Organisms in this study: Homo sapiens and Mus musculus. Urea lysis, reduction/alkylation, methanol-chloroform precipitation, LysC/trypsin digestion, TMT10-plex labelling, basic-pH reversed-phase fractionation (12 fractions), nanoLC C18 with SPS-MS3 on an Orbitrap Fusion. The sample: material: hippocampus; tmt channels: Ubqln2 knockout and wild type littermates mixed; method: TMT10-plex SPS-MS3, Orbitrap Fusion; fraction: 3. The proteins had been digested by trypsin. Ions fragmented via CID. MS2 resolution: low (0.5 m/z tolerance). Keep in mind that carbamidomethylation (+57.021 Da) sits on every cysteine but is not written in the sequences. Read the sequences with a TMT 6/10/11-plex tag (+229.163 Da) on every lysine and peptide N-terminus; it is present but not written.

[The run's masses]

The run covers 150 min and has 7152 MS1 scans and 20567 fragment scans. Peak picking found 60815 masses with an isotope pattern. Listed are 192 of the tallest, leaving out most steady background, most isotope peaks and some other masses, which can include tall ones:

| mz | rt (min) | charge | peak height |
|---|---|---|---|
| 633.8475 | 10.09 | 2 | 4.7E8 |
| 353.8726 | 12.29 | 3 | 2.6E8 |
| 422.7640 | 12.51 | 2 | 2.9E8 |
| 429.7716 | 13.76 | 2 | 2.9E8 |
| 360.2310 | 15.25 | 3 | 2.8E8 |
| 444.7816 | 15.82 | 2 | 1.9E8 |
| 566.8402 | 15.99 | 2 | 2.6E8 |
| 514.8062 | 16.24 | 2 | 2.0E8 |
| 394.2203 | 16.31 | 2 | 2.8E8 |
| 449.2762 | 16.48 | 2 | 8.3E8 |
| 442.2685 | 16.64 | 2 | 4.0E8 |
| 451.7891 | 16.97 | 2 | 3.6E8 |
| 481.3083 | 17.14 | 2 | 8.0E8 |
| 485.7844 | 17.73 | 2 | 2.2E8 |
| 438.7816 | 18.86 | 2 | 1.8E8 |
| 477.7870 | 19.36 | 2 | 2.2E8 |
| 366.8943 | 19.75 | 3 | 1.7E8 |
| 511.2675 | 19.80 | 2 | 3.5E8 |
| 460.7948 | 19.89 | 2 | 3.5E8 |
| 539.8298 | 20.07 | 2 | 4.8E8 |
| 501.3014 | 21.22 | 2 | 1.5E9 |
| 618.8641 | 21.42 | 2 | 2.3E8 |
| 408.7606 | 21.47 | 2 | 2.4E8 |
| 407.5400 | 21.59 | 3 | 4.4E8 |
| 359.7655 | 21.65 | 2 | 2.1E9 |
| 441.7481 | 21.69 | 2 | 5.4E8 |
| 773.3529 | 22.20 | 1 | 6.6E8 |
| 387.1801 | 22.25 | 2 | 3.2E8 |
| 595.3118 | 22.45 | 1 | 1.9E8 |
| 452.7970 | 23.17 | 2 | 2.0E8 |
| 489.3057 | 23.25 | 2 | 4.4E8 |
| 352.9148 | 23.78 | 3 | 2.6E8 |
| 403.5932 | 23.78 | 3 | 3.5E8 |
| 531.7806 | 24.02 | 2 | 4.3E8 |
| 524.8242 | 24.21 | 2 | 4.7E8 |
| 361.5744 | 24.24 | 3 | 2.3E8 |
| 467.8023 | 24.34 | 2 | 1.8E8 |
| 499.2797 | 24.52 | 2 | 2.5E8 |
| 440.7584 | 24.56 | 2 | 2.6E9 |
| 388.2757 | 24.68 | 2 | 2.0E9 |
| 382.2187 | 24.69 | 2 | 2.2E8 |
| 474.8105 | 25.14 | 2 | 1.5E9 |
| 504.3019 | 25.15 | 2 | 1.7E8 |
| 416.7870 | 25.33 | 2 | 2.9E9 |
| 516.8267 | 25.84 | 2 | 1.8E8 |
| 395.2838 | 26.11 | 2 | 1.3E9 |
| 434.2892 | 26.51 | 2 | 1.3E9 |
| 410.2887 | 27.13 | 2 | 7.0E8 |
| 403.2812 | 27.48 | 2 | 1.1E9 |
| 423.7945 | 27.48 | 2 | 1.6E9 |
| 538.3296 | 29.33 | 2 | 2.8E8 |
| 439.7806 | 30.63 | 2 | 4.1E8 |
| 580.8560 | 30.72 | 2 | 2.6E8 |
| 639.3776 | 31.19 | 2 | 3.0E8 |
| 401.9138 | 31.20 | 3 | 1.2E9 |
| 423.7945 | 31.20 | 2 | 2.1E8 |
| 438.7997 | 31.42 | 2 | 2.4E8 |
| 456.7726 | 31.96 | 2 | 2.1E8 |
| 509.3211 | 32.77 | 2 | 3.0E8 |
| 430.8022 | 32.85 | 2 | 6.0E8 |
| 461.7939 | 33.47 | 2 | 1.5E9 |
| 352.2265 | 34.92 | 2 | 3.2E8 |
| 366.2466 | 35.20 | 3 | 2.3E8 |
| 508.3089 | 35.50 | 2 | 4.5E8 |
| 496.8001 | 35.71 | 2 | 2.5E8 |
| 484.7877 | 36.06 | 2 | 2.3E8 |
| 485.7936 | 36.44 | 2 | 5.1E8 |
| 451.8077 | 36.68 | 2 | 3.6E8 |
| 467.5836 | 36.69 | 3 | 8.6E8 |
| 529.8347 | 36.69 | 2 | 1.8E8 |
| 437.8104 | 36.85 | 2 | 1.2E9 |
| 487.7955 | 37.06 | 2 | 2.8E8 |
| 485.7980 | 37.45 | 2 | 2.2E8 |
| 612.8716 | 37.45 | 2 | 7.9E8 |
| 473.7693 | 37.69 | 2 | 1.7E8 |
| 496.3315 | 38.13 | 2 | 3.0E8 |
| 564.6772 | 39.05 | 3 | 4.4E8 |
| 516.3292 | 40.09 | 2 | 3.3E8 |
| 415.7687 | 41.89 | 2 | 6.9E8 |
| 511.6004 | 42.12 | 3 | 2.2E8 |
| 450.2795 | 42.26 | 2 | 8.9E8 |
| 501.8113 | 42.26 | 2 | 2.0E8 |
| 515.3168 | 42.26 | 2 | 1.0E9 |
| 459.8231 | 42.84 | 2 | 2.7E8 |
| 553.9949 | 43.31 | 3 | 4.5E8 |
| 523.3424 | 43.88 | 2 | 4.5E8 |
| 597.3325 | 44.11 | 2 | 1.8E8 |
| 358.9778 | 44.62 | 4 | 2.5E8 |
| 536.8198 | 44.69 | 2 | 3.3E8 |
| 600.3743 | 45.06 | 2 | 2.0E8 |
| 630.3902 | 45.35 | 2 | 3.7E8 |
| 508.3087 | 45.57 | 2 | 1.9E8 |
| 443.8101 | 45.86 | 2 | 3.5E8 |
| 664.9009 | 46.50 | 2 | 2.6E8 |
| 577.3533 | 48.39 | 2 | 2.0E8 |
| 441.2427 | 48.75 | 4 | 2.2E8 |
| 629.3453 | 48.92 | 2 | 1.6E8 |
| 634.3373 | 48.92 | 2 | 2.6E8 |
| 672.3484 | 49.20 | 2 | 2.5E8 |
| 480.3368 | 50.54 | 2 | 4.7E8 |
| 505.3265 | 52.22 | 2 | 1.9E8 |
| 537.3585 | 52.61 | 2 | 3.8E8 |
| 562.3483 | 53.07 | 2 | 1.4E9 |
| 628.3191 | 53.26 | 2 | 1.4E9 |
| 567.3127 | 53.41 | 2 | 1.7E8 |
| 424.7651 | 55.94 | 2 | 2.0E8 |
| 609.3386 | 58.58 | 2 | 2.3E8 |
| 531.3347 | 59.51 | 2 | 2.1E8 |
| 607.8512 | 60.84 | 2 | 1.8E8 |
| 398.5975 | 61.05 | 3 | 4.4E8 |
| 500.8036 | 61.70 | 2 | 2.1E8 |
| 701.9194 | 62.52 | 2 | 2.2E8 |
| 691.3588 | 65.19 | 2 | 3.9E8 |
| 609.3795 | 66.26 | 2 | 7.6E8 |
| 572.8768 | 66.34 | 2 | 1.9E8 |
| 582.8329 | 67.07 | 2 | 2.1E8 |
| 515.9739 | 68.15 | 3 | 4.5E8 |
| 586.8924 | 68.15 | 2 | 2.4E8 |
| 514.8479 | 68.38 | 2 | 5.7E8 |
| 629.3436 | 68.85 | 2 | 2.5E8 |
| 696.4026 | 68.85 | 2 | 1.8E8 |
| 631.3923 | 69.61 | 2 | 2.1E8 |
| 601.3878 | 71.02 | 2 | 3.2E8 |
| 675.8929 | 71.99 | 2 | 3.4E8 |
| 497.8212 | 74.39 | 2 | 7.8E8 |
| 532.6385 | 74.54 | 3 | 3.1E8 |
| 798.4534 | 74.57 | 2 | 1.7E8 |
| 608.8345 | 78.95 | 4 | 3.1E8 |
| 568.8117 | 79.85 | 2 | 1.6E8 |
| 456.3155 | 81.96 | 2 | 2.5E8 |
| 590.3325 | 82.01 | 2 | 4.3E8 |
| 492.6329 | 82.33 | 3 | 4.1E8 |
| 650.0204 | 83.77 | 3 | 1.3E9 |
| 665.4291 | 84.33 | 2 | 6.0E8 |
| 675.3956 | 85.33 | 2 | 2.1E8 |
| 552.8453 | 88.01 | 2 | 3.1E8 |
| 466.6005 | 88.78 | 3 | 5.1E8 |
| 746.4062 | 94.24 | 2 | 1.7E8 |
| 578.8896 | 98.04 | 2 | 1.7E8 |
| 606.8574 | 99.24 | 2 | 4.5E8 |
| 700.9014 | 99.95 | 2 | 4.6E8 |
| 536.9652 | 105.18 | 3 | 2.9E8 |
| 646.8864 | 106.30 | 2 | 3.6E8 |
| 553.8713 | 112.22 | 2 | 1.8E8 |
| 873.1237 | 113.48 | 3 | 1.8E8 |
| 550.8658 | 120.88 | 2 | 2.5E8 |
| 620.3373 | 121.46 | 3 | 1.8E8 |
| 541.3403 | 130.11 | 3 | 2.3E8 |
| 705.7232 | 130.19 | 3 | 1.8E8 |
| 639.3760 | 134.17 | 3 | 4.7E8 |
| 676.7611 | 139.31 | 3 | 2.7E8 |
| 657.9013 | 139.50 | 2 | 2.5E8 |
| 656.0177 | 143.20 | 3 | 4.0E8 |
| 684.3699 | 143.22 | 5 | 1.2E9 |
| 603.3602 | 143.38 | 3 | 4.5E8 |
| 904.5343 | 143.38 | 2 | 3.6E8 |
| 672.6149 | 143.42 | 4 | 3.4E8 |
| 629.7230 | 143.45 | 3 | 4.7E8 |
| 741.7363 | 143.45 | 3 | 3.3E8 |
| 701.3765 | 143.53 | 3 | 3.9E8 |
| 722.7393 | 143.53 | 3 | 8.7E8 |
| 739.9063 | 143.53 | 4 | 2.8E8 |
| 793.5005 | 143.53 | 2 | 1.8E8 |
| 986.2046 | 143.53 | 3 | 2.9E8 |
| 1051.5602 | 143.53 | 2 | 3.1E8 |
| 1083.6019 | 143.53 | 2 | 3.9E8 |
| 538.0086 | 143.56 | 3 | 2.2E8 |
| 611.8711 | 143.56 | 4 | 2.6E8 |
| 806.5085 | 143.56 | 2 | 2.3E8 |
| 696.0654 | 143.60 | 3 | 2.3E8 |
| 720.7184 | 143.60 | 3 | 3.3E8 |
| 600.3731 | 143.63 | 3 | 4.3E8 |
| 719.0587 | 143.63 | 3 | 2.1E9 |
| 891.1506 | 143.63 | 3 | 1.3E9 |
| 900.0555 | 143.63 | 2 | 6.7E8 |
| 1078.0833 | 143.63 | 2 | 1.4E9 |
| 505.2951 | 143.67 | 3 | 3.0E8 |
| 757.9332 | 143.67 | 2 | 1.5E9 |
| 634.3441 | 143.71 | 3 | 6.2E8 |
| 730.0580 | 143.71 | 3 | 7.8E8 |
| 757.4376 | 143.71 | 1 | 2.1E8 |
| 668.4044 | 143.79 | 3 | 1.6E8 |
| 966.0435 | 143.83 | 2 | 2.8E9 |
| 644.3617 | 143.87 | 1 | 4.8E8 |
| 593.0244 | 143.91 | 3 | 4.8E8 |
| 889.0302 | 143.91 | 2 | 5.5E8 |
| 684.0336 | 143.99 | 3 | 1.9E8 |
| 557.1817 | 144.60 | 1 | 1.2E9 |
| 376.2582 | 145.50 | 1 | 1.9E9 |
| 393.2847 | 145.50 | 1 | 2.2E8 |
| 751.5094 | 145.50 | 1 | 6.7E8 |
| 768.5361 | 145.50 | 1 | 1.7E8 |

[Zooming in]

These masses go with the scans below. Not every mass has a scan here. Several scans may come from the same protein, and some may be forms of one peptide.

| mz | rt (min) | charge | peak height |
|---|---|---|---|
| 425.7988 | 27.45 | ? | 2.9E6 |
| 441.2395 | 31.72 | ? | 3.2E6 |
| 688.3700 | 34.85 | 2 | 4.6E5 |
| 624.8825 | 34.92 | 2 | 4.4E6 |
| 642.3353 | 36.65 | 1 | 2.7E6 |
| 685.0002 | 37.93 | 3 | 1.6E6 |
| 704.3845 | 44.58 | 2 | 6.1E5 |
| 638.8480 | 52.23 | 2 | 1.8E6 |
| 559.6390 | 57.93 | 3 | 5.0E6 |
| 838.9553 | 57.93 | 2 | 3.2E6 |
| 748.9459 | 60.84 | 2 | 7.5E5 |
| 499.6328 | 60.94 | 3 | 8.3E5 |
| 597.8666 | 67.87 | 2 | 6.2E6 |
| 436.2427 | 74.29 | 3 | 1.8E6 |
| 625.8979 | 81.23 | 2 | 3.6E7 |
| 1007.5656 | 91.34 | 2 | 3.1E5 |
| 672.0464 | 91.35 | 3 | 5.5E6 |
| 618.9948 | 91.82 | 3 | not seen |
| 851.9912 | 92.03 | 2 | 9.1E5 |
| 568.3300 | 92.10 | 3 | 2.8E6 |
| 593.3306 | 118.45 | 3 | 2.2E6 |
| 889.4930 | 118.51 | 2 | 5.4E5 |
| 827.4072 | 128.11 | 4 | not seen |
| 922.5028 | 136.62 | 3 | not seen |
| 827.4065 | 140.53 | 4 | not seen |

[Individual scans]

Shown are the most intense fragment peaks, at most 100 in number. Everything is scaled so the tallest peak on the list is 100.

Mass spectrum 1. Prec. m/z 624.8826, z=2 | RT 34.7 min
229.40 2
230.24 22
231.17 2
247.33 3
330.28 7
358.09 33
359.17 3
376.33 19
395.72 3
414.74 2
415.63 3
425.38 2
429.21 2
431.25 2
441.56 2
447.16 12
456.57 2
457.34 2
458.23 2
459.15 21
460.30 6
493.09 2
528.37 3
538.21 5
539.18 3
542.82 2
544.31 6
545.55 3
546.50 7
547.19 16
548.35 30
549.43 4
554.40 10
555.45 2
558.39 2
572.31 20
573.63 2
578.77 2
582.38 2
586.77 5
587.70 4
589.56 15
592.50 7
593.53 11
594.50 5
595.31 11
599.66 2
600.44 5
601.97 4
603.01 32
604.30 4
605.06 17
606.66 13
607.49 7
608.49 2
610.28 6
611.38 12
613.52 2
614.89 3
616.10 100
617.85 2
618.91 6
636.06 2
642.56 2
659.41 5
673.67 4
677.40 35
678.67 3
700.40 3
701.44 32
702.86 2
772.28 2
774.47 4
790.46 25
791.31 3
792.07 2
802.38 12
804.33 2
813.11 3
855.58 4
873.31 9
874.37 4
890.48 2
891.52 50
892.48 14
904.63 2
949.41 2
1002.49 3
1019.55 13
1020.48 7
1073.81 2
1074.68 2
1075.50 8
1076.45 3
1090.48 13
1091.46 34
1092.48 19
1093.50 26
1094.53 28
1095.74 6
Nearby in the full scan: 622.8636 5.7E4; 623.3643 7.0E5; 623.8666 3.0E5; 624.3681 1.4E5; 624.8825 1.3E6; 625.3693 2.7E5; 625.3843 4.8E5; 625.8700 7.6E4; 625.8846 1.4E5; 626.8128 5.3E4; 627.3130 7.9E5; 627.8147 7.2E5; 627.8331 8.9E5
Peaks accounted for: 358.09 is b1; 376.33 is y1; 431.25 is a2; 447.16 is y2; 459.15 is b2; 460.30 is b2 iso1; 544.31 is a3; 548.35 is y3; 549.43 is y3 iso1; 554.40 is b3-H2O; 572.31 is b3; 616.10 is parent-H2O++; 659.41 is y4-H2O; 677.40 is y4; 701.44 is b4; 774.47 is a5; 790.46 is y5; 791.31 is y5 iso1; 802.38 is b5; 891.52 is y6; 892.48 is y6 iso1
Peptide: QTIETAK
P(correct): 98%

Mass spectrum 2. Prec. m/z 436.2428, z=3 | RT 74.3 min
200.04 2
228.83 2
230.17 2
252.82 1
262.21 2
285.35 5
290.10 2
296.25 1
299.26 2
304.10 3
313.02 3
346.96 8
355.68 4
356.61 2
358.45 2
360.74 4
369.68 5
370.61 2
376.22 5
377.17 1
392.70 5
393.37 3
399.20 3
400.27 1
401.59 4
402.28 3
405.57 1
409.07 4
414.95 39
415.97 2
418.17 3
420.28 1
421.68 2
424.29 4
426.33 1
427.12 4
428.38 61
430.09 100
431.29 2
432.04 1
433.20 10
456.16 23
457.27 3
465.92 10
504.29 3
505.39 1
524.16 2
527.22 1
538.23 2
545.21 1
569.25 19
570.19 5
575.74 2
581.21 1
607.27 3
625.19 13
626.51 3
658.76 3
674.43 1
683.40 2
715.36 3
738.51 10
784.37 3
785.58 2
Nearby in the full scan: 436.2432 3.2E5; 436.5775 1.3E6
Peaks accounted for: 262.21 is y2; 369.68 is b4++; 399.20 is y3; 400.27 is y3 iso1; 430.09 is parent-H2O+++; 456.16 is y4; 457.27 is y4 iso1; 465.92 is y8++; 524.16 is b2; 569.25 is y5; 570.19 is y5 iso1; 607.27 is b3-H2O; 625.19 is b3; 738.51 is b4
Peptide: FM(+15.99)TLLGHSR
P(correct): 99%

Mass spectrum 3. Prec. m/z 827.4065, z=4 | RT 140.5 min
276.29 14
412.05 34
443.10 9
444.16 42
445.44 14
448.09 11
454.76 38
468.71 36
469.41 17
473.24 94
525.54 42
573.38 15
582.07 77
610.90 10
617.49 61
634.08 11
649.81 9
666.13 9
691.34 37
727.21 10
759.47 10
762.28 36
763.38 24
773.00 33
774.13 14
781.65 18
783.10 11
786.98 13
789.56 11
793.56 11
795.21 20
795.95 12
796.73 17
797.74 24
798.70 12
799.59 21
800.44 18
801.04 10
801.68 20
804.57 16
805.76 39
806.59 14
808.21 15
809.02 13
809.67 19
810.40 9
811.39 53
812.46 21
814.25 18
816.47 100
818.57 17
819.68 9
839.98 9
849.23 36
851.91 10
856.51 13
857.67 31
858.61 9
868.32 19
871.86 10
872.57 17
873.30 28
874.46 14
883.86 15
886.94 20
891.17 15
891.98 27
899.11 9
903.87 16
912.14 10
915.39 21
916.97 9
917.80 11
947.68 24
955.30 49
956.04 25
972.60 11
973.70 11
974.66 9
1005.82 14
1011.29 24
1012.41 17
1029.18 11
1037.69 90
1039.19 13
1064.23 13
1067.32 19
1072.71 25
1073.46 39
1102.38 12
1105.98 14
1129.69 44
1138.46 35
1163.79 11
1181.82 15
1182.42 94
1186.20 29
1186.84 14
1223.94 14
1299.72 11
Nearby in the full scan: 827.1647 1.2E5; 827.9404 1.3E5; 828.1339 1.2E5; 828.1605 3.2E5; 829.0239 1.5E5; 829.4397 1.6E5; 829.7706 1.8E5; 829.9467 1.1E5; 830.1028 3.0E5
Peaks accounted for: 276.29 is y2; 412.05 is b6++; 444.16 is b2; 448.09 is y4; 468.71 is b7++; 525.54 is b8++; 582.07 is b9++; 617.49 is b10++; 691.34 is y7; 762.28 is y8; 773.00 is b19+++; 808.21 is y15++; 849.23 is b21+++; 857.67 is y16++; 915.39 is y17++ or b15++; 955.30 is y27+++; 1037.69 is y19++; 1073.46 is y20++; 1129.69 is y21++; 1186.20 is y22++; 1299.72 is y24++ or b22-H2O++
Peptide: VDAHGNILLAPM(+15.99)DVHNEMNEVAGSVGDTR
P(correct): 90%
Could also be: VDAHGNILLAPMDVHNEM(+15.99)NEVAGSVGDTR (confidence 10%)

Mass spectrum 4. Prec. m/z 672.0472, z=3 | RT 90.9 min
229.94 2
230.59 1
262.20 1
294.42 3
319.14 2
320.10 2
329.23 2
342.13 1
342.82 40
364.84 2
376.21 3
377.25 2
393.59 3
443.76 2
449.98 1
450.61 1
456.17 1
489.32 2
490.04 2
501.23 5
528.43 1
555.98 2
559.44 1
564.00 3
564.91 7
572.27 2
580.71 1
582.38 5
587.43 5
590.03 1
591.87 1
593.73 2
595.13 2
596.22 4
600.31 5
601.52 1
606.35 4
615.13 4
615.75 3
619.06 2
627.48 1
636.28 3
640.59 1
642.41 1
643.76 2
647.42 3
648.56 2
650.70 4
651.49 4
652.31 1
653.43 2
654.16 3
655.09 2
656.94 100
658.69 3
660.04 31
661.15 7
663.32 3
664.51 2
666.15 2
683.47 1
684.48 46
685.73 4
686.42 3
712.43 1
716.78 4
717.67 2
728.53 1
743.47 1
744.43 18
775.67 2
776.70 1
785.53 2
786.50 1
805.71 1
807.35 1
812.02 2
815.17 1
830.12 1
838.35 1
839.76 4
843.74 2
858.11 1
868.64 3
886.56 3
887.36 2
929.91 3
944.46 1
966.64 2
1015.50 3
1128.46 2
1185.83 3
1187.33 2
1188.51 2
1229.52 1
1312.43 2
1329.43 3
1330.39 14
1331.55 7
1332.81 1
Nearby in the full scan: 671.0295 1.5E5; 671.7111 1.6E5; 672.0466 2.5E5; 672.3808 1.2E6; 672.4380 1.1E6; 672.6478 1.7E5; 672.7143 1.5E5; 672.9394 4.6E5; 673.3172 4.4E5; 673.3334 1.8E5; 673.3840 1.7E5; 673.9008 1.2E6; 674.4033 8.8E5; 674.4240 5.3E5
Peaks accounted for: 294.42 is y3++; 342.82 is y4++; 376.21 is y1; 564.91 is b10++; 587.43 is y3; 656.94 is b12-H2O++; 684.48 is y4; 868.64 is y6-H2O; 886.56 is y6; 887.36 is y6 iso1; 1015.50 is b9
Peptide: AAVGVTGN(+0.98)DITTPPNK
P(correct): 85%

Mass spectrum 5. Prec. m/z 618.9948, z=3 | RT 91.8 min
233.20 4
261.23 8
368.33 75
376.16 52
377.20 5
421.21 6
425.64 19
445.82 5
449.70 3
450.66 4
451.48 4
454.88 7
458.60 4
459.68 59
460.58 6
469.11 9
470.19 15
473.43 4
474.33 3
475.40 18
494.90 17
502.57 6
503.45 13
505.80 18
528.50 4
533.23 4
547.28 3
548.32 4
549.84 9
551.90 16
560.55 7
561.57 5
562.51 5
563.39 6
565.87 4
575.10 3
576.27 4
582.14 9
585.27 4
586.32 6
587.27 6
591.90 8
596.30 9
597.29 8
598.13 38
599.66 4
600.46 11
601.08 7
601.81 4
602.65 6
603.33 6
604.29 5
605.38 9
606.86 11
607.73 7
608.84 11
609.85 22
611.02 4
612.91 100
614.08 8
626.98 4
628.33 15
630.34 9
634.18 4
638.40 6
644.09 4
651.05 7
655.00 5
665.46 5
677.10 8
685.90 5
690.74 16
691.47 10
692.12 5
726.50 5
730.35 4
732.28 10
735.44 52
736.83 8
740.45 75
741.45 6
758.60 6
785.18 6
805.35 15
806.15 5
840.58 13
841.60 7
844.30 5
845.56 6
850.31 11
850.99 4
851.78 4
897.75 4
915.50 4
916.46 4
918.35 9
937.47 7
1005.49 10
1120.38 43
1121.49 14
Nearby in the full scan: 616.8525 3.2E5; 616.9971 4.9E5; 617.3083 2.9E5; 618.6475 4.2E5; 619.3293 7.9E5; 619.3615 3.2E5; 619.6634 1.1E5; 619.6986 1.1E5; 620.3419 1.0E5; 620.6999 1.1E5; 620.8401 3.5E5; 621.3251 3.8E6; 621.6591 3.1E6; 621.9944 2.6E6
Peaks accounted for: 368.33 is y4++; 376.16 is y1; 377.20 is y1 iso1; 425.64 is y5++; 459.68 is b7++; 469.11 is y6++; 475.40 is y2; 503.45 is b8++; 547.28 is b3; 551.90 is b9-H2O++; 600.46 is b10-H2O++; 612.91 is parent-H2O+++; 634.18 is b4; 638.40 is y3; 690.74 is b11++; 735.44 is y4; 740.45 is b12++; 805.35 is b6; 850.31 is y5; 918.35 is b7; 937.47 is y6; 1005.49 is b8; 1120.38 is b9; 1121.49 is b9 iso1
Peptide: AMDSNGLSDPYVK
P(correct): 99%

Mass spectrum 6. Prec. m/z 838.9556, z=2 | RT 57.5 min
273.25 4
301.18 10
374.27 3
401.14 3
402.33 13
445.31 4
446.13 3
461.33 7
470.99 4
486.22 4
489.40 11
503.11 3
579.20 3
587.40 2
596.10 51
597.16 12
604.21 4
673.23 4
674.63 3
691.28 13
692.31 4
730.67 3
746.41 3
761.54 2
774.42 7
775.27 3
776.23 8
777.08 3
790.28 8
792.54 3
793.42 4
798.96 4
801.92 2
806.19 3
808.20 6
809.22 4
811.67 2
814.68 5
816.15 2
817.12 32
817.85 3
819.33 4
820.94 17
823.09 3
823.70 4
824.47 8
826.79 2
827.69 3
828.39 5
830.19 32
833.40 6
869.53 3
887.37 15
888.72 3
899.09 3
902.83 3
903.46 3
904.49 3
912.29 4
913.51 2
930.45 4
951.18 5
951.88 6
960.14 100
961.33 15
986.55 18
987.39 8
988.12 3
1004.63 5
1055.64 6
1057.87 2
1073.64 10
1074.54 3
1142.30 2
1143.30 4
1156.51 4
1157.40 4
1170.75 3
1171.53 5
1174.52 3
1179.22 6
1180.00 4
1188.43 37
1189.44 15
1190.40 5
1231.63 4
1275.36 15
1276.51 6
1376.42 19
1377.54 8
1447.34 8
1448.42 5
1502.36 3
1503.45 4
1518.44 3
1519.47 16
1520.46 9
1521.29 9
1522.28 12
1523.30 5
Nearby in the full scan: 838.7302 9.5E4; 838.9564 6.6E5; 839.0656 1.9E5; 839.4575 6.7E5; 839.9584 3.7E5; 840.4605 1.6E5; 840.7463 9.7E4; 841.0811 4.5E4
Peaks accounted for: 273.25 is a1; 301.18 is b1; 374.27 is a2; 402.33 is b2; 461.33 is a3; 486.22 is y5-NH3; 489.40 is b3; 604.21 is y6; 691.28 is y7; 692.31 is y7 iso1; 746.41 is a6; 774.42 is b6; 775.27 is b6 iso1; 790.28 is y8; 830.19 is parent-H2O++; 869.53 is b7-H2O; 887.37 is b7; 903.46 is y9; 986.55 is b8; 1004.63 is y10; 1055.64 is b9-H2O; 1073.64 is b9; 1156.51 is b10-H2O; 1171.53 is y12-NH3; 1174.52 is b10; 1188.43 is y12; 1189.44 is y12 iso1; 1231.63 is b11; 1275.36 is y13; 1276.51 is y13 iso1; 1376.42 is y14; 1377.54 is y14 iso1
Peptide: ATSPSTLVSTGPSSR
P(correct): 99%

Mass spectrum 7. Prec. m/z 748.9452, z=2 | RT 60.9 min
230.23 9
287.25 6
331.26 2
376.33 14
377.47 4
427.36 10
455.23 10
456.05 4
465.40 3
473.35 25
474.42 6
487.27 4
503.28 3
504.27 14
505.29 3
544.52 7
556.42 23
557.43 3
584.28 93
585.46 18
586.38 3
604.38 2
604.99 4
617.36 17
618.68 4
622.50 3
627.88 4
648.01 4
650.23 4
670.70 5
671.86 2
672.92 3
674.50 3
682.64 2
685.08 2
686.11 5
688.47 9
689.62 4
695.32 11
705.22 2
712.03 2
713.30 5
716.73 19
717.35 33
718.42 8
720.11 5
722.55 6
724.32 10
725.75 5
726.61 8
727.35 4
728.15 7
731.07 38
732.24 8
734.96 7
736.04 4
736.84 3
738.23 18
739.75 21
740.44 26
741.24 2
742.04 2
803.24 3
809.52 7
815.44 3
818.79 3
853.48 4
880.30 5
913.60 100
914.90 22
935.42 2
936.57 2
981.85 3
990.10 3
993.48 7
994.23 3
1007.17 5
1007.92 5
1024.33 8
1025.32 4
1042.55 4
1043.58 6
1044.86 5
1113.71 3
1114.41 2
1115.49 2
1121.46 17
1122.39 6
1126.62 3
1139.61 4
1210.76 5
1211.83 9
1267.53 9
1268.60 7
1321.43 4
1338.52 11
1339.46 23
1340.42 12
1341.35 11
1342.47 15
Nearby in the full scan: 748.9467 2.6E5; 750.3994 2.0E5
Peaks accounted for: 287.25 is b1; 376.33 is y1; 377.47 is y1 iso1; 427.36 is a3; 455.23 is b3; 456.05 is b3 iso1; 487.27 is y2-NH3; 504.27 is y2; 505.29 is y2 iso1; 584.28 is b4; 585.46 is b4 iso1; 617.36 is y3; 688.47 is y4; 689.62 is y4 iso1; 739.75 is parent-H2O++; 809.52 is b6; 913.60 is y6; 993.48 is b8; 1042.55 is y7; 1121.46 is b9; 1122.39 is b9 iso1
Peptide: GPAEPQALQK
P(correct): 99%

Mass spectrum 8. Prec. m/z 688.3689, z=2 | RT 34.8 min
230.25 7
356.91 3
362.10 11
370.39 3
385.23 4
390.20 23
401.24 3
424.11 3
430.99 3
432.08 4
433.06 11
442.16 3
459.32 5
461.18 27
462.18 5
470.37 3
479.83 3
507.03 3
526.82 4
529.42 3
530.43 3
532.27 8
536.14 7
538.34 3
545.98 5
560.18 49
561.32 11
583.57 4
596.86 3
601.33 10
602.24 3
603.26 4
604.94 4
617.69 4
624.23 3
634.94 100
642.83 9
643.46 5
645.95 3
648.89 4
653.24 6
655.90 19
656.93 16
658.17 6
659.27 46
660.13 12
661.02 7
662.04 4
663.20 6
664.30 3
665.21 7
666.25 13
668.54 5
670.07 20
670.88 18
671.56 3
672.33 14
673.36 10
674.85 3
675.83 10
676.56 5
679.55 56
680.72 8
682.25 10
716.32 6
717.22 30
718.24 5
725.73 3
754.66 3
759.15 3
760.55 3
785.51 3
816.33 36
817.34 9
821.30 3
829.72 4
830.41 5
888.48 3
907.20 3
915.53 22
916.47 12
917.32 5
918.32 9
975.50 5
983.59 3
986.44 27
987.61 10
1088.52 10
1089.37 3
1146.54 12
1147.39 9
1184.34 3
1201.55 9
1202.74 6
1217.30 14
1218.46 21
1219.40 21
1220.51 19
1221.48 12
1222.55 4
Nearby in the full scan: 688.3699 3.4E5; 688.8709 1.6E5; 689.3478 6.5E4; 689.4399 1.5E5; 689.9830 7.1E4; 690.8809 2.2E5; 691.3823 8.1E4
Peaks accounted for: 362.10 is a1; 390.20 is b1; 433.06 is a2; 442.16 is y4-NH3; 459.32 is y4; 461.18 is b2; 462.18 is b2 iso1; 532.27 is a3; 560.18 is b3; 561.32 is b3 iso1; 659.27 is b4; 660.13 is b4 iso1; 679.55 is parent-H2O++; 716.32 is b5; 717.22 is y7; 718.24 is y7 iso1; 816.33 is y8; 817.34 is y8 iso1; 830.41 is b6; 915.53 is y9; 916.47 is y9 iso1; 986.44 is y10; 987.61 is y10 iso1; 1088.52 is b9; 1089.37 is b9 iso1; 1201.55 is b10; 1202.74 is b10 iso1
Peptide: CAVVGNSGNLR
P(correct): 99%

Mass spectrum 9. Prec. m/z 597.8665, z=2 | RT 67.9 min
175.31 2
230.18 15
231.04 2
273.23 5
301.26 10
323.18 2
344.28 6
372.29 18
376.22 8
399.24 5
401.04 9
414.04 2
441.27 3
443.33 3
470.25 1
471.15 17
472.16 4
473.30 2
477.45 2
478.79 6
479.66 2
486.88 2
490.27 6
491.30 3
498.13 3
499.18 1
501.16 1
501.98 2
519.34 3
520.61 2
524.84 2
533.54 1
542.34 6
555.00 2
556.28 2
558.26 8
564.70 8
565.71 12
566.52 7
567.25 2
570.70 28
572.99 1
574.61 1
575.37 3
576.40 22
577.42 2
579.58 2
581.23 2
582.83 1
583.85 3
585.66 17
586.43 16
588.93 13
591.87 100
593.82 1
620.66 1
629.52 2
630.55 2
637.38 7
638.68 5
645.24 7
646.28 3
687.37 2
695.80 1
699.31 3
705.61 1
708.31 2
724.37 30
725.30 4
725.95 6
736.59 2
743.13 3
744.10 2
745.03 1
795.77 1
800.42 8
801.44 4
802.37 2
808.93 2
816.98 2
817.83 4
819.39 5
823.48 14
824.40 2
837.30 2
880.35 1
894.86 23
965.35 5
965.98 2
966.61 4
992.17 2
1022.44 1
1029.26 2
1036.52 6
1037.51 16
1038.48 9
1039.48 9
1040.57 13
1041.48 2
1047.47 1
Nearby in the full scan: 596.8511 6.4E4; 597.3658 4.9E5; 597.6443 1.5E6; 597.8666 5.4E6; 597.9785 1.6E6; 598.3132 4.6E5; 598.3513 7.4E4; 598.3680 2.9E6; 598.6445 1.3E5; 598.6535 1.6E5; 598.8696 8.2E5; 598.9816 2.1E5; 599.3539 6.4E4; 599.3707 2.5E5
Peaks accounted for: 273.23 is a1; 301.26 is b1; 344.28 is a2; 372.29 is b2; 376.22 is y1; 443.33 is a3; 471.15 is b3; 472.16 is b3 iso1; 490.27 is y2; 491.30 is y2 iso1; 558.26 is b4; 588.93 is parent-H2O++; 637.38 is y3; 687.37 is b5-H2O; 724.37 is y4; 725.30 is y4 iso1; 819.39 is b6; 823.48 is y5; 824.40 is y5 iso1
Peptide: AAVSFNK
P(correct): 99%

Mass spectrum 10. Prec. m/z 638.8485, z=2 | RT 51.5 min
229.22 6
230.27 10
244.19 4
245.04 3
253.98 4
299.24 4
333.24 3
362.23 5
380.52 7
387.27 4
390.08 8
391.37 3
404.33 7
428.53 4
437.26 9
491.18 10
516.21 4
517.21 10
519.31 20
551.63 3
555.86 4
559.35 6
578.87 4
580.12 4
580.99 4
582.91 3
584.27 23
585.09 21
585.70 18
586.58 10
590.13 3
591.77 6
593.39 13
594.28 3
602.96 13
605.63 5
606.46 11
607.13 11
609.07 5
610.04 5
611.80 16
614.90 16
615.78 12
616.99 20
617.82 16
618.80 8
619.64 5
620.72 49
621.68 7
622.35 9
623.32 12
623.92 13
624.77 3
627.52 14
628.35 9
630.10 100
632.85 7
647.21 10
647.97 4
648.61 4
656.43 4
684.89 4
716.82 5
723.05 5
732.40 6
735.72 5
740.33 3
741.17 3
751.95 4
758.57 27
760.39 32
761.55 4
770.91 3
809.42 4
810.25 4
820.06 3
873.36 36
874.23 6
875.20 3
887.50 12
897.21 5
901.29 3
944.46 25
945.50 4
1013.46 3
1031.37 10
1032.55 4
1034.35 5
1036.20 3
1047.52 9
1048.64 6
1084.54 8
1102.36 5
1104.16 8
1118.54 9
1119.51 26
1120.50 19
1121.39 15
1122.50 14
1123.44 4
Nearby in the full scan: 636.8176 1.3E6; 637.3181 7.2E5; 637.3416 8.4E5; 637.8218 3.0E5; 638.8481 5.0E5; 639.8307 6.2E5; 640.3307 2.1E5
Peaks accounted for: 229.22 is y2-NH3; 333.24 is y3; 362.23 is a1; 387.27 is y4-NH3; 390.08 is b1; 404.33 is y4; 491.18 is a2; 517.21 is y5; 519.31 is b2; 630.10 is parent-H2O++; 647.21 is b3; 758.57 is y7; 760.39 is b4; 761.55 is b4 iso1; 873.36 is b5; 874.23 is b5 iso1; 887.50 is y8; 944.46 is b6; 945.50 is b6 iso1; 1013.46 is b7-H2O; 1031.37 is b7; 1032.55 is b7 iso1; 1084.54 is b8-H2O
Peptide: CEQLLASAR
P(correct): 99%

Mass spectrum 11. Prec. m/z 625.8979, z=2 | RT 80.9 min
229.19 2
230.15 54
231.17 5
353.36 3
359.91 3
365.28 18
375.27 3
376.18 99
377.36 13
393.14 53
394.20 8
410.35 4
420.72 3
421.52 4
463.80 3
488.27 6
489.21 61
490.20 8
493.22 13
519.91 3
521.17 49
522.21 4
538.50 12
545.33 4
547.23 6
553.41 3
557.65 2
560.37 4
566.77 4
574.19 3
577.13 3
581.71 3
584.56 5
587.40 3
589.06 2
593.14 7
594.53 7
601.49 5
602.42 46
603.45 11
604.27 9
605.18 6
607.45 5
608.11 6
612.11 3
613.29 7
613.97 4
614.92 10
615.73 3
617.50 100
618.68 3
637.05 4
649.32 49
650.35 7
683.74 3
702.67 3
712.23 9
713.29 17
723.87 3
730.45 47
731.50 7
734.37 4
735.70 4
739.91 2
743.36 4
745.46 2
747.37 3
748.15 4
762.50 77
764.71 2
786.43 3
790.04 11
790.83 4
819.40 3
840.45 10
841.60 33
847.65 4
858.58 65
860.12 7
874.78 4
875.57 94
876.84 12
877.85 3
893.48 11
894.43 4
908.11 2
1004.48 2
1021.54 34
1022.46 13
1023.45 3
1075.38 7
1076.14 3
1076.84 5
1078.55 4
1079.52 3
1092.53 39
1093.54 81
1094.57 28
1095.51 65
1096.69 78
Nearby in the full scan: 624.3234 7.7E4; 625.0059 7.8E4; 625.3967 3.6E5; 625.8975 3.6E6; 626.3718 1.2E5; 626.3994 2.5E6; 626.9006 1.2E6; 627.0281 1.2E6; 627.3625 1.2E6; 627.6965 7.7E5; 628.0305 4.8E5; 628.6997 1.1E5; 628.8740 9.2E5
Peaks accounted for: no ion series assigned
Peptide: not identified

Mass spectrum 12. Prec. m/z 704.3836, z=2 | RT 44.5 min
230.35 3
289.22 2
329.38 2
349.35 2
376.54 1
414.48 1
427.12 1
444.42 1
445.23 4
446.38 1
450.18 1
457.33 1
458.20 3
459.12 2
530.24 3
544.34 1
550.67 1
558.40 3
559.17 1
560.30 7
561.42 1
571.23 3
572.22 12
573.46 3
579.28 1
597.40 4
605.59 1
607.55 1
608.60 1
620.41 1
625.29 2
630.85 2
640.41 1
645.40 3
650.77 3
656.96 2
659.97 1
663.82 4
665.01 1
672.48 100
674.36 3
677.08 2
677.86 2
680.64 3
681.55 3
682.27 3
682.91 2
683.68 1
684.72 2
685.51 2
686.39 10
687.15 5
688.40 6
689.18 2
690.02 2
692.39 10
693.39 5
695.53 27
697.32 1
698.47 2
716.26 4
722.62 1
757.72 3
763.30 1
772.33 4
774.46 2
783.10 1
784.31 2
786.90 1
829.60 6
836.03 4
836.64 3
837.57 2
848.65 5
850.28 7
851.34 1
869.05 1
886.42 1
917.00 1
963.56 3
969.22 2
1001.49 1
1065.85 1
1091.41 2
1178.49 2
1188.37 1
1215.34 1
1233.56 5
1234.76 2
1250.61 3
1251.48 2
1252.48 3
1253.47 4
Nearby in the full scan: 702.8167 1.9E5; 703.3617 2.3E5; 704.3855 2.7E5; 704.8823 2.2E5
Peaks accounted for: 445.23 is b2; 446.38 is b2 iso1; 558.40 is b3; 645.40 is b4; 674.36 is y6-H2O; 688.40 is a5; 692.39 is y6; 693.39 is y6 iso1; 695.53 is parent-H2O++; 829.60 is b6; 963.56 is y9; 1233.56 is b10; 1234.76 is b10 iso1
Peptide: SQISALSSTER
P(correct): 99%

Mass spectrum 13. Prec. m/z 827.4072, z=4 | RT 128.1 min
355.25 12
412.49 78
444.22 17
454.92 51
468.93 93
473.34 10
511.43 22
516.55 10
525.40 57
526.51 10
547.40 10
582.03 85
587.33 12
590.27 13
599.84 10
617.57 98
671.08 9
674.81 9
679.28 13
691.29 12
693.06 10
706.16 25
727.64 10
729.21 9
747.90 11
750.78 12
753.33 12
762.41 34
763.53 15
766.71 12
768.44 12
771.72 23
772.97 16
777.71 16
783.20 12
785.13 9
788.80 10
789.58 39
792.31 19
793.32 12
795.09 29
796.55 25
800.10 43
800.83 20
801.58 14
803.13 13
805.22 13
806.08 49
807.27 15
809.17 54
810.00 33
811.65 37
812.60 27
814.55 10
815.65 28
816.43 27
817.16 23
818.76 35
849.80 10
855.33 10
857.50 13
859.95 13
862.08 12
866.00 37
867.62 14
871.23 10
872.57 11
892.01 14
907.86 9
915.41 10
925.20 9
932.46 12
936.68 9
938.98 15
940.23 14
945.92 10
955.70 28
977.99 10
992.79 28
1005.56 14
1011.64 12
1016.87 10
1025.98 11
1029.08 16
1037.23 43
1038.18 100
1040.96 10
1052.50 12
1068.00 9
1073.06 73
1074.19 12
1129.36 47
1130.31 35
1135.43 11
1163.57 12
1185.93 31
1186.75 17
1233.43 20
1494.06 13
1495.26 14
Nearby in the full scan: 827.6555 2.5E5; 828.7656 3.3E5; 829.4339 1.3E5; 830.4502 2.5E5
Same precursor as scan 3, but 12 min earlier. A modification may sit on another residue here, which would move the fragments between the two sites. The peaks in common include that scan's b9++, b10++, y7, y8, y19++, y20++, y21++ and y22++.
Peaks accounted for: 355.25 is b5++; 412.49 is b6++; 444.22 is b2; 468.93 is b7++; 525.40 is b8++; 547.40 is y5; 582.03 is b9++; 617.57 is b10++; 691.29 is y7; 747.90 is y14++; 762.41 is y8; 763.53 is y8 iso1; 866.00 is y16++; 936.68 is b7; 1037.23 is y19++; 1073.06 is y20++; 1129.36 is y21++; 1185.93 is y22++
Peptide: VDAHGNILLAPMDVHNEM(+15.99)NEVAGSVGDTR
P(correct): 85%
Could also be: VDAHGNILLAPM(+15.99)DVHNEMNEVAGSVGDTR (confidence 15%)

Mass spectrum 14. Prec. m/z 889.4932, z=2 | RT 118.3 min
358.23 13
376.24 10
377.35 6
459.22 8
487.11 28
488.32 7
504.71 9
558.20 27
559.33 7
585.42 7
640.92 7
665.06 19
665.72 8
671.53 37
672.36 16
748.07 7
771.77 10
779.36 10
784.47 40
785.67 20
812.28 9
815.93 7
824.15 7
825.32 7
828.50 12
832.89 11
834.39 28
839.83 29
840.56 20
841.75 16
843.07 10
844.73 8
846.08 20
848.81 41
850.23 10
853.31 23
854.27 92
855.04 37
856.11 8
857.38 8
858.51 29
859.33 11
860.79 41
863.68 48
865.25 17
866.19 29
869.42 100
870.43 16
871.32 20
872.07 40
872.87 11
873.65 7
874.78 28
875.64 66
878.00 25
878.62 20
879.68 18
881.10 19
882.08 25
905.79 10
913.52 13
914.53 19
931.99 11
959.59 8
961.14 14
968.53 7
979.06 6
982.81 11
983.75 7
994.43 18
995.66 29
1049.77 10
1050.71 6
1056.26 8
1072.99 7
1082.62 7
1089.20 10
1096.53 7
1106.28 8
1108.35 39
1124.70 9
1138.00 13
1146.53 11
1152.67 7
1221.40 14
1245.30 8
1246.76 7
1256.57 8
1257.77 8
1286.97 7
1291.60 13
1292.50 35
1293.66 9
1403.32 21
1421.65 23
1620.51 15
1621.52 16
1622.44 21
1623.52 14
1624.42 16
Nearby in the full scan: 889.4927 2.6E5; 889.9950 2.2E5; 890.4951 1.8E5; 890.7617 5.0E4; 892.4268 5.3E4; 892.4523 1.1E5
Peaks accounted for: 358.23 is b1; 376.24 is y1; 459.22 is a2; 487.11 is b2; 558.20 is b3; 559.33 is b3 iso1; 665.06 is y3; 671.53 is b4; 672.36 is b4 iso1; 784.47 is b5; 785.67 is b5 iso1; 865.25 is y5; 913.52 is b6; 994.43 is y6; 1096.53 is b8-NH3; 1256.57 is b9-NH3; 1291.60 is y9
Peptide: QEALIESLCEK
P(correct): 99%

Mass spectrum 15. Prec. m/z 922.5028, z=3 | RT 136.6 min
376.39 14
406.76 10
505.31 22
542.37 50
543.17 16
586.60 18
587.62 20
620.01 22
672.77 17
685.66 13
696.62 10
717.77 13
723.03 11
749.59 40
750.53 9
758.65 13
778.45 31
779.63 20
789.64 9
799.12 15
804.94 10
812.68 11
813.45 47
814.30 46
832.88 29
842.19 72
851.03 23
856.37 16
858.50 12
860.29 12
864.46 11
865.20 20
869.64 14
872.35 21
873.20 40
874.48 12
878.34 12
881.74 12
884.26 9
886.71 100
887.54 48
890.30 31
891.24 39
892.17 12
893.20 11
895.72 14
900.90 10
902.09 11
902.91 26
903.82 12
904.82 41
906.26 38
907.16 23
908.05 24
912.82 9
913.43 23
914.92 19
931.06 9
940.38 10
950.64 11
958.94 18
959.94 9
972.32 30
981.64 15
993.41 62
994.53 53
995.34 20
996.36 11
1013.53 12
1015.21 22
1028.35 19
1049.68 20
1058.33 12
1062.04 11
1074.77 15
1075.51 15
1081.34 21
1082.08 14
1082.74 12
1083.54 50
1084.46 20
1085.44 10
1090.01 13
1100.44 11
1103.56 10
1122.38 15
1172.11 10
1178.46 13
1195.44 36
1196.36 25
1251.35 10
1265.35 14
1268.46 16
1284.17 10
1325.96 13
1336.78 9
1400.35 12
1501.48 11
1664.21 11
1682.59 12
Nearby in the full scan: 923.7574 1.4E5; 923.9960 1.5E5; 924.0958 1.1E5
Peaks accounted for: 406.76 is b3++; 505.31 is y2; 542.37 is b6++; 749.59 is b10++; 778.45 is y4; 779.63 is y4 iso1; 813.45 is b11++; 842.19 is y13++; 886.71 is b12++; 906.26 is y6; 907.16 is y6 iso1; 958.94 is b14++; 993.41 is y7; 1074.77 is b16++; 1083.54 is b6; 1084.46 is b6 iso1; 1090.01 is y18++; 1195.44 is b18++; 1268.46 is y9; 1682.59 is y13
Peptide: KPQASLPGMEQFSGACLEK
P(correct): 99%

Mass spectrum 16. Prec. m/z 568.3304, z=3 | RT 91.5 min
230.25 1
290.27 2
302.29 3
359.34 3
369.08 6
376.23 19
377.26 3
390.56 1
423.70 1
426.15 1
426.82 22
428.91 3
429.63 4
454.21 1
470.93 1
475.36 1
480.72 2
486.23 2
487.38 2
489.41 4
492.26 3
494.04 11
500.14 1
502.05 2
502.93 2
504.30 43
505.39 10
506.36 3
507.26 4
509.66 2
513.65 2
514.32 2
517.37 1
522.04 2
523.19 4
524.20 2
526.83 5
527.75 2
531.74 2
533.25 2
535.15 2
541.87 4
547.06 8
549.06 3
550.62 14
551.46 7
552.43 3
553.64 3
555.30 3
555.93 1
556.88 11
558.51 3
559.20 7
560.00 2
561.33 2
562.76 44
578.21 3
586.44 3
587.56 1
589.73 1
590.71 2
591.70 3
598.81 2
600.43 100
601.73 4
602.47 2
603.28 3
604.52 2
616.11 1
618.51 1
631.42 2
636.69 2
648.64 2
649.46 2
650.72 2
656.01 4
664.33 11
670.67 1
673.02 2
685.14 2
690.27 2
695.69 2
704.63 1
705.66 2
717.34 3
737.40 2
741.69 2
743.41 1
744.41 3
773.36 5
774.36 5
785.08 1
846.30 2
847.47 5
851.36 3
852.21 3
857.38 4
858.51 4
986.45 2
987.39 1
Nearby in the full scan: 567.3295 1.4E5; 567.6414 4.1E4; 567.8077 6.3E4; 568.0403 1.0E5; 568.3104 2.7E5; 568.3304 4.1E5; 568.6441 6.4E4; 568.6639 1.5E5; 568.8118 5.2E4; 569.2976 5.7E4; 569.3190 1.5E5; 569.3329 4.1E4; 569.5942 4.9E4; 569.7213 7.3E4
Peaks accounted for: 376.23 is y1; 377.26 is y1 iso1; 494.04 is b7++; 504.30 is y2; 505.39 is y2 iso1; 550.62 is b8++; 562.76 is parent-H2O+++; 600.43 is b9++; 631.42 is b4; 717.34 is y4; 744.41 is b5; 857.38 is b6; 986.45 is b7; 987.39 is b7 iso1
Peptide: EGSQLLENVQK
P(correct): 99%

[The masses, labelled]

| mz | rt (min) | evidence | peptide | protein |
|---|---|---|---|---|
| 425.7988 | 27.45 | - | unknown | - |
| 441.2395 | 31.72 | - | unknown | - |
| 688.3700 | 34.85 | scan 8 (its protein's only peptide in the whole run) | CAVVGNSGNLR | St3gal2 (or a close relative) (rests on one peptide) |
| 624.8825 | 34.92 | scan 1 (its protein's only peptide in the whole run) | QTIETAK | Ppp3cc (rests on one peptide) |
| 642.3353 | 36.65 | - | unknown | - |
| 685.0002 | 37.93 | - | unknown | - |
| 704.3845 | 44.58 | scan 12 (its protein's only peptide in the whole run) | SQISALSSTER | Maco1 (rests on one peptide) |
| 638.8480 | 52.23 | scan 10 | CEQLLASAR | Fkbp15 |
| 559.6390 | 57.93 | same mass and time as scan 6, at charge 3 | ATSPSTLVSTGPSSR | Map4 |
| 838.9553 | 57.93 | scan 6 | ATSPSTLVSTGPSSR | Map4 |
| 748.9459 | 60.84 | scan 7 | GPAEPQALQK | Mctp1 |
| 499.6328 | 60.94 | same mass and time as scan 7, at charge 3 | GPAEPQALQK | Mctp1 |
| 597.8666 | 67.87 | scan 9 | AAVSFNK | Fkbp15 |
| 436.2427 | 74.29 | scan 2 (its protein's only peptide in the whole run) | FM(+15.99)TLLGHSR | Ogdhl (rests on one peptide) |
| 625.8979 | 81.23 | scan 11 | unknown | - |
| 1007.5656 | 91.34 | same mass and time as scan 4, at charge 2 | AAVGVTGN(+0.98)DITTPPNK | Map4 |
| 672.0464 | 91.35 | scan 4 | AAVGVTGN(+0.98)DITTPPNK | Map4 |
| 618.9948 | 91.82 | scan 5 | AMDSNGLSDPYVK | Mctp1 |
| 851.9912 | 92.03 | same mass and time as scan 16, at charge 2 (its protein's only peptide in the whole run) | EGSQLLENVQK | Ncoa7 (rests on one peptide) |
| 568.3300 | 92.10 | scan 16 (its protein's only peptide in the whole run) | EGSQLLENVQK | Ncoa7 (rests on one peptide) |
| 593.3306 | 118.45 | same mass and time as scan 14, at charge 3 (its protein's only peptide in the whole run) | QEALIESLCEK | Eif3m (rests on one peptide) |
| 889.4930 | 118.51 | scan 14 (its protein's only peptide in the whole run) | QEALIESLCEK | Eif3m (rests on one peptide) |
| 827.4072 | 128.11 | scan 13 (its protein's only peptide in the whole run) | VDAHGNILLAPMDVHNEM(+15.99)NEVAGSVGDTR (site uncertain) | Gabrb3 (rests on one peptide) |
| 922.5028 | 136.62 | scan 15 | KPQASLPGMEQFSGACLEK | Macf1 |
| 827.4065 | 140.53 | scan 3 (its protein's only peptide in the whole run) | VDAHGNILLAPM(+15.99)DVHNEMNEVAGSVGDTR (site uncertain) | Gabrb3 (rests on one peptide) |

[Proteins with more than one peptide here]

- Scans 4 and 6: 2 peptides of Microtubule-associated protein 4 (Map4, P27546). These scans cover residues 647-662 and 783-797 of its 1125 residues.
- Scans 5 and 7: 2 peptides of Multiple C2 and transmembrane domain-containing protein 1 (Mctp1, E9PV86). These scans cover residues 222-231 and 436-448 of its 951 residues.
- Scans 9 and 10: 2 peptides of FK506-binding protein 15 (Fkbp15, Q6P9Q6). These scans cover residues 158-164 and 807-815 of its 1216 residues.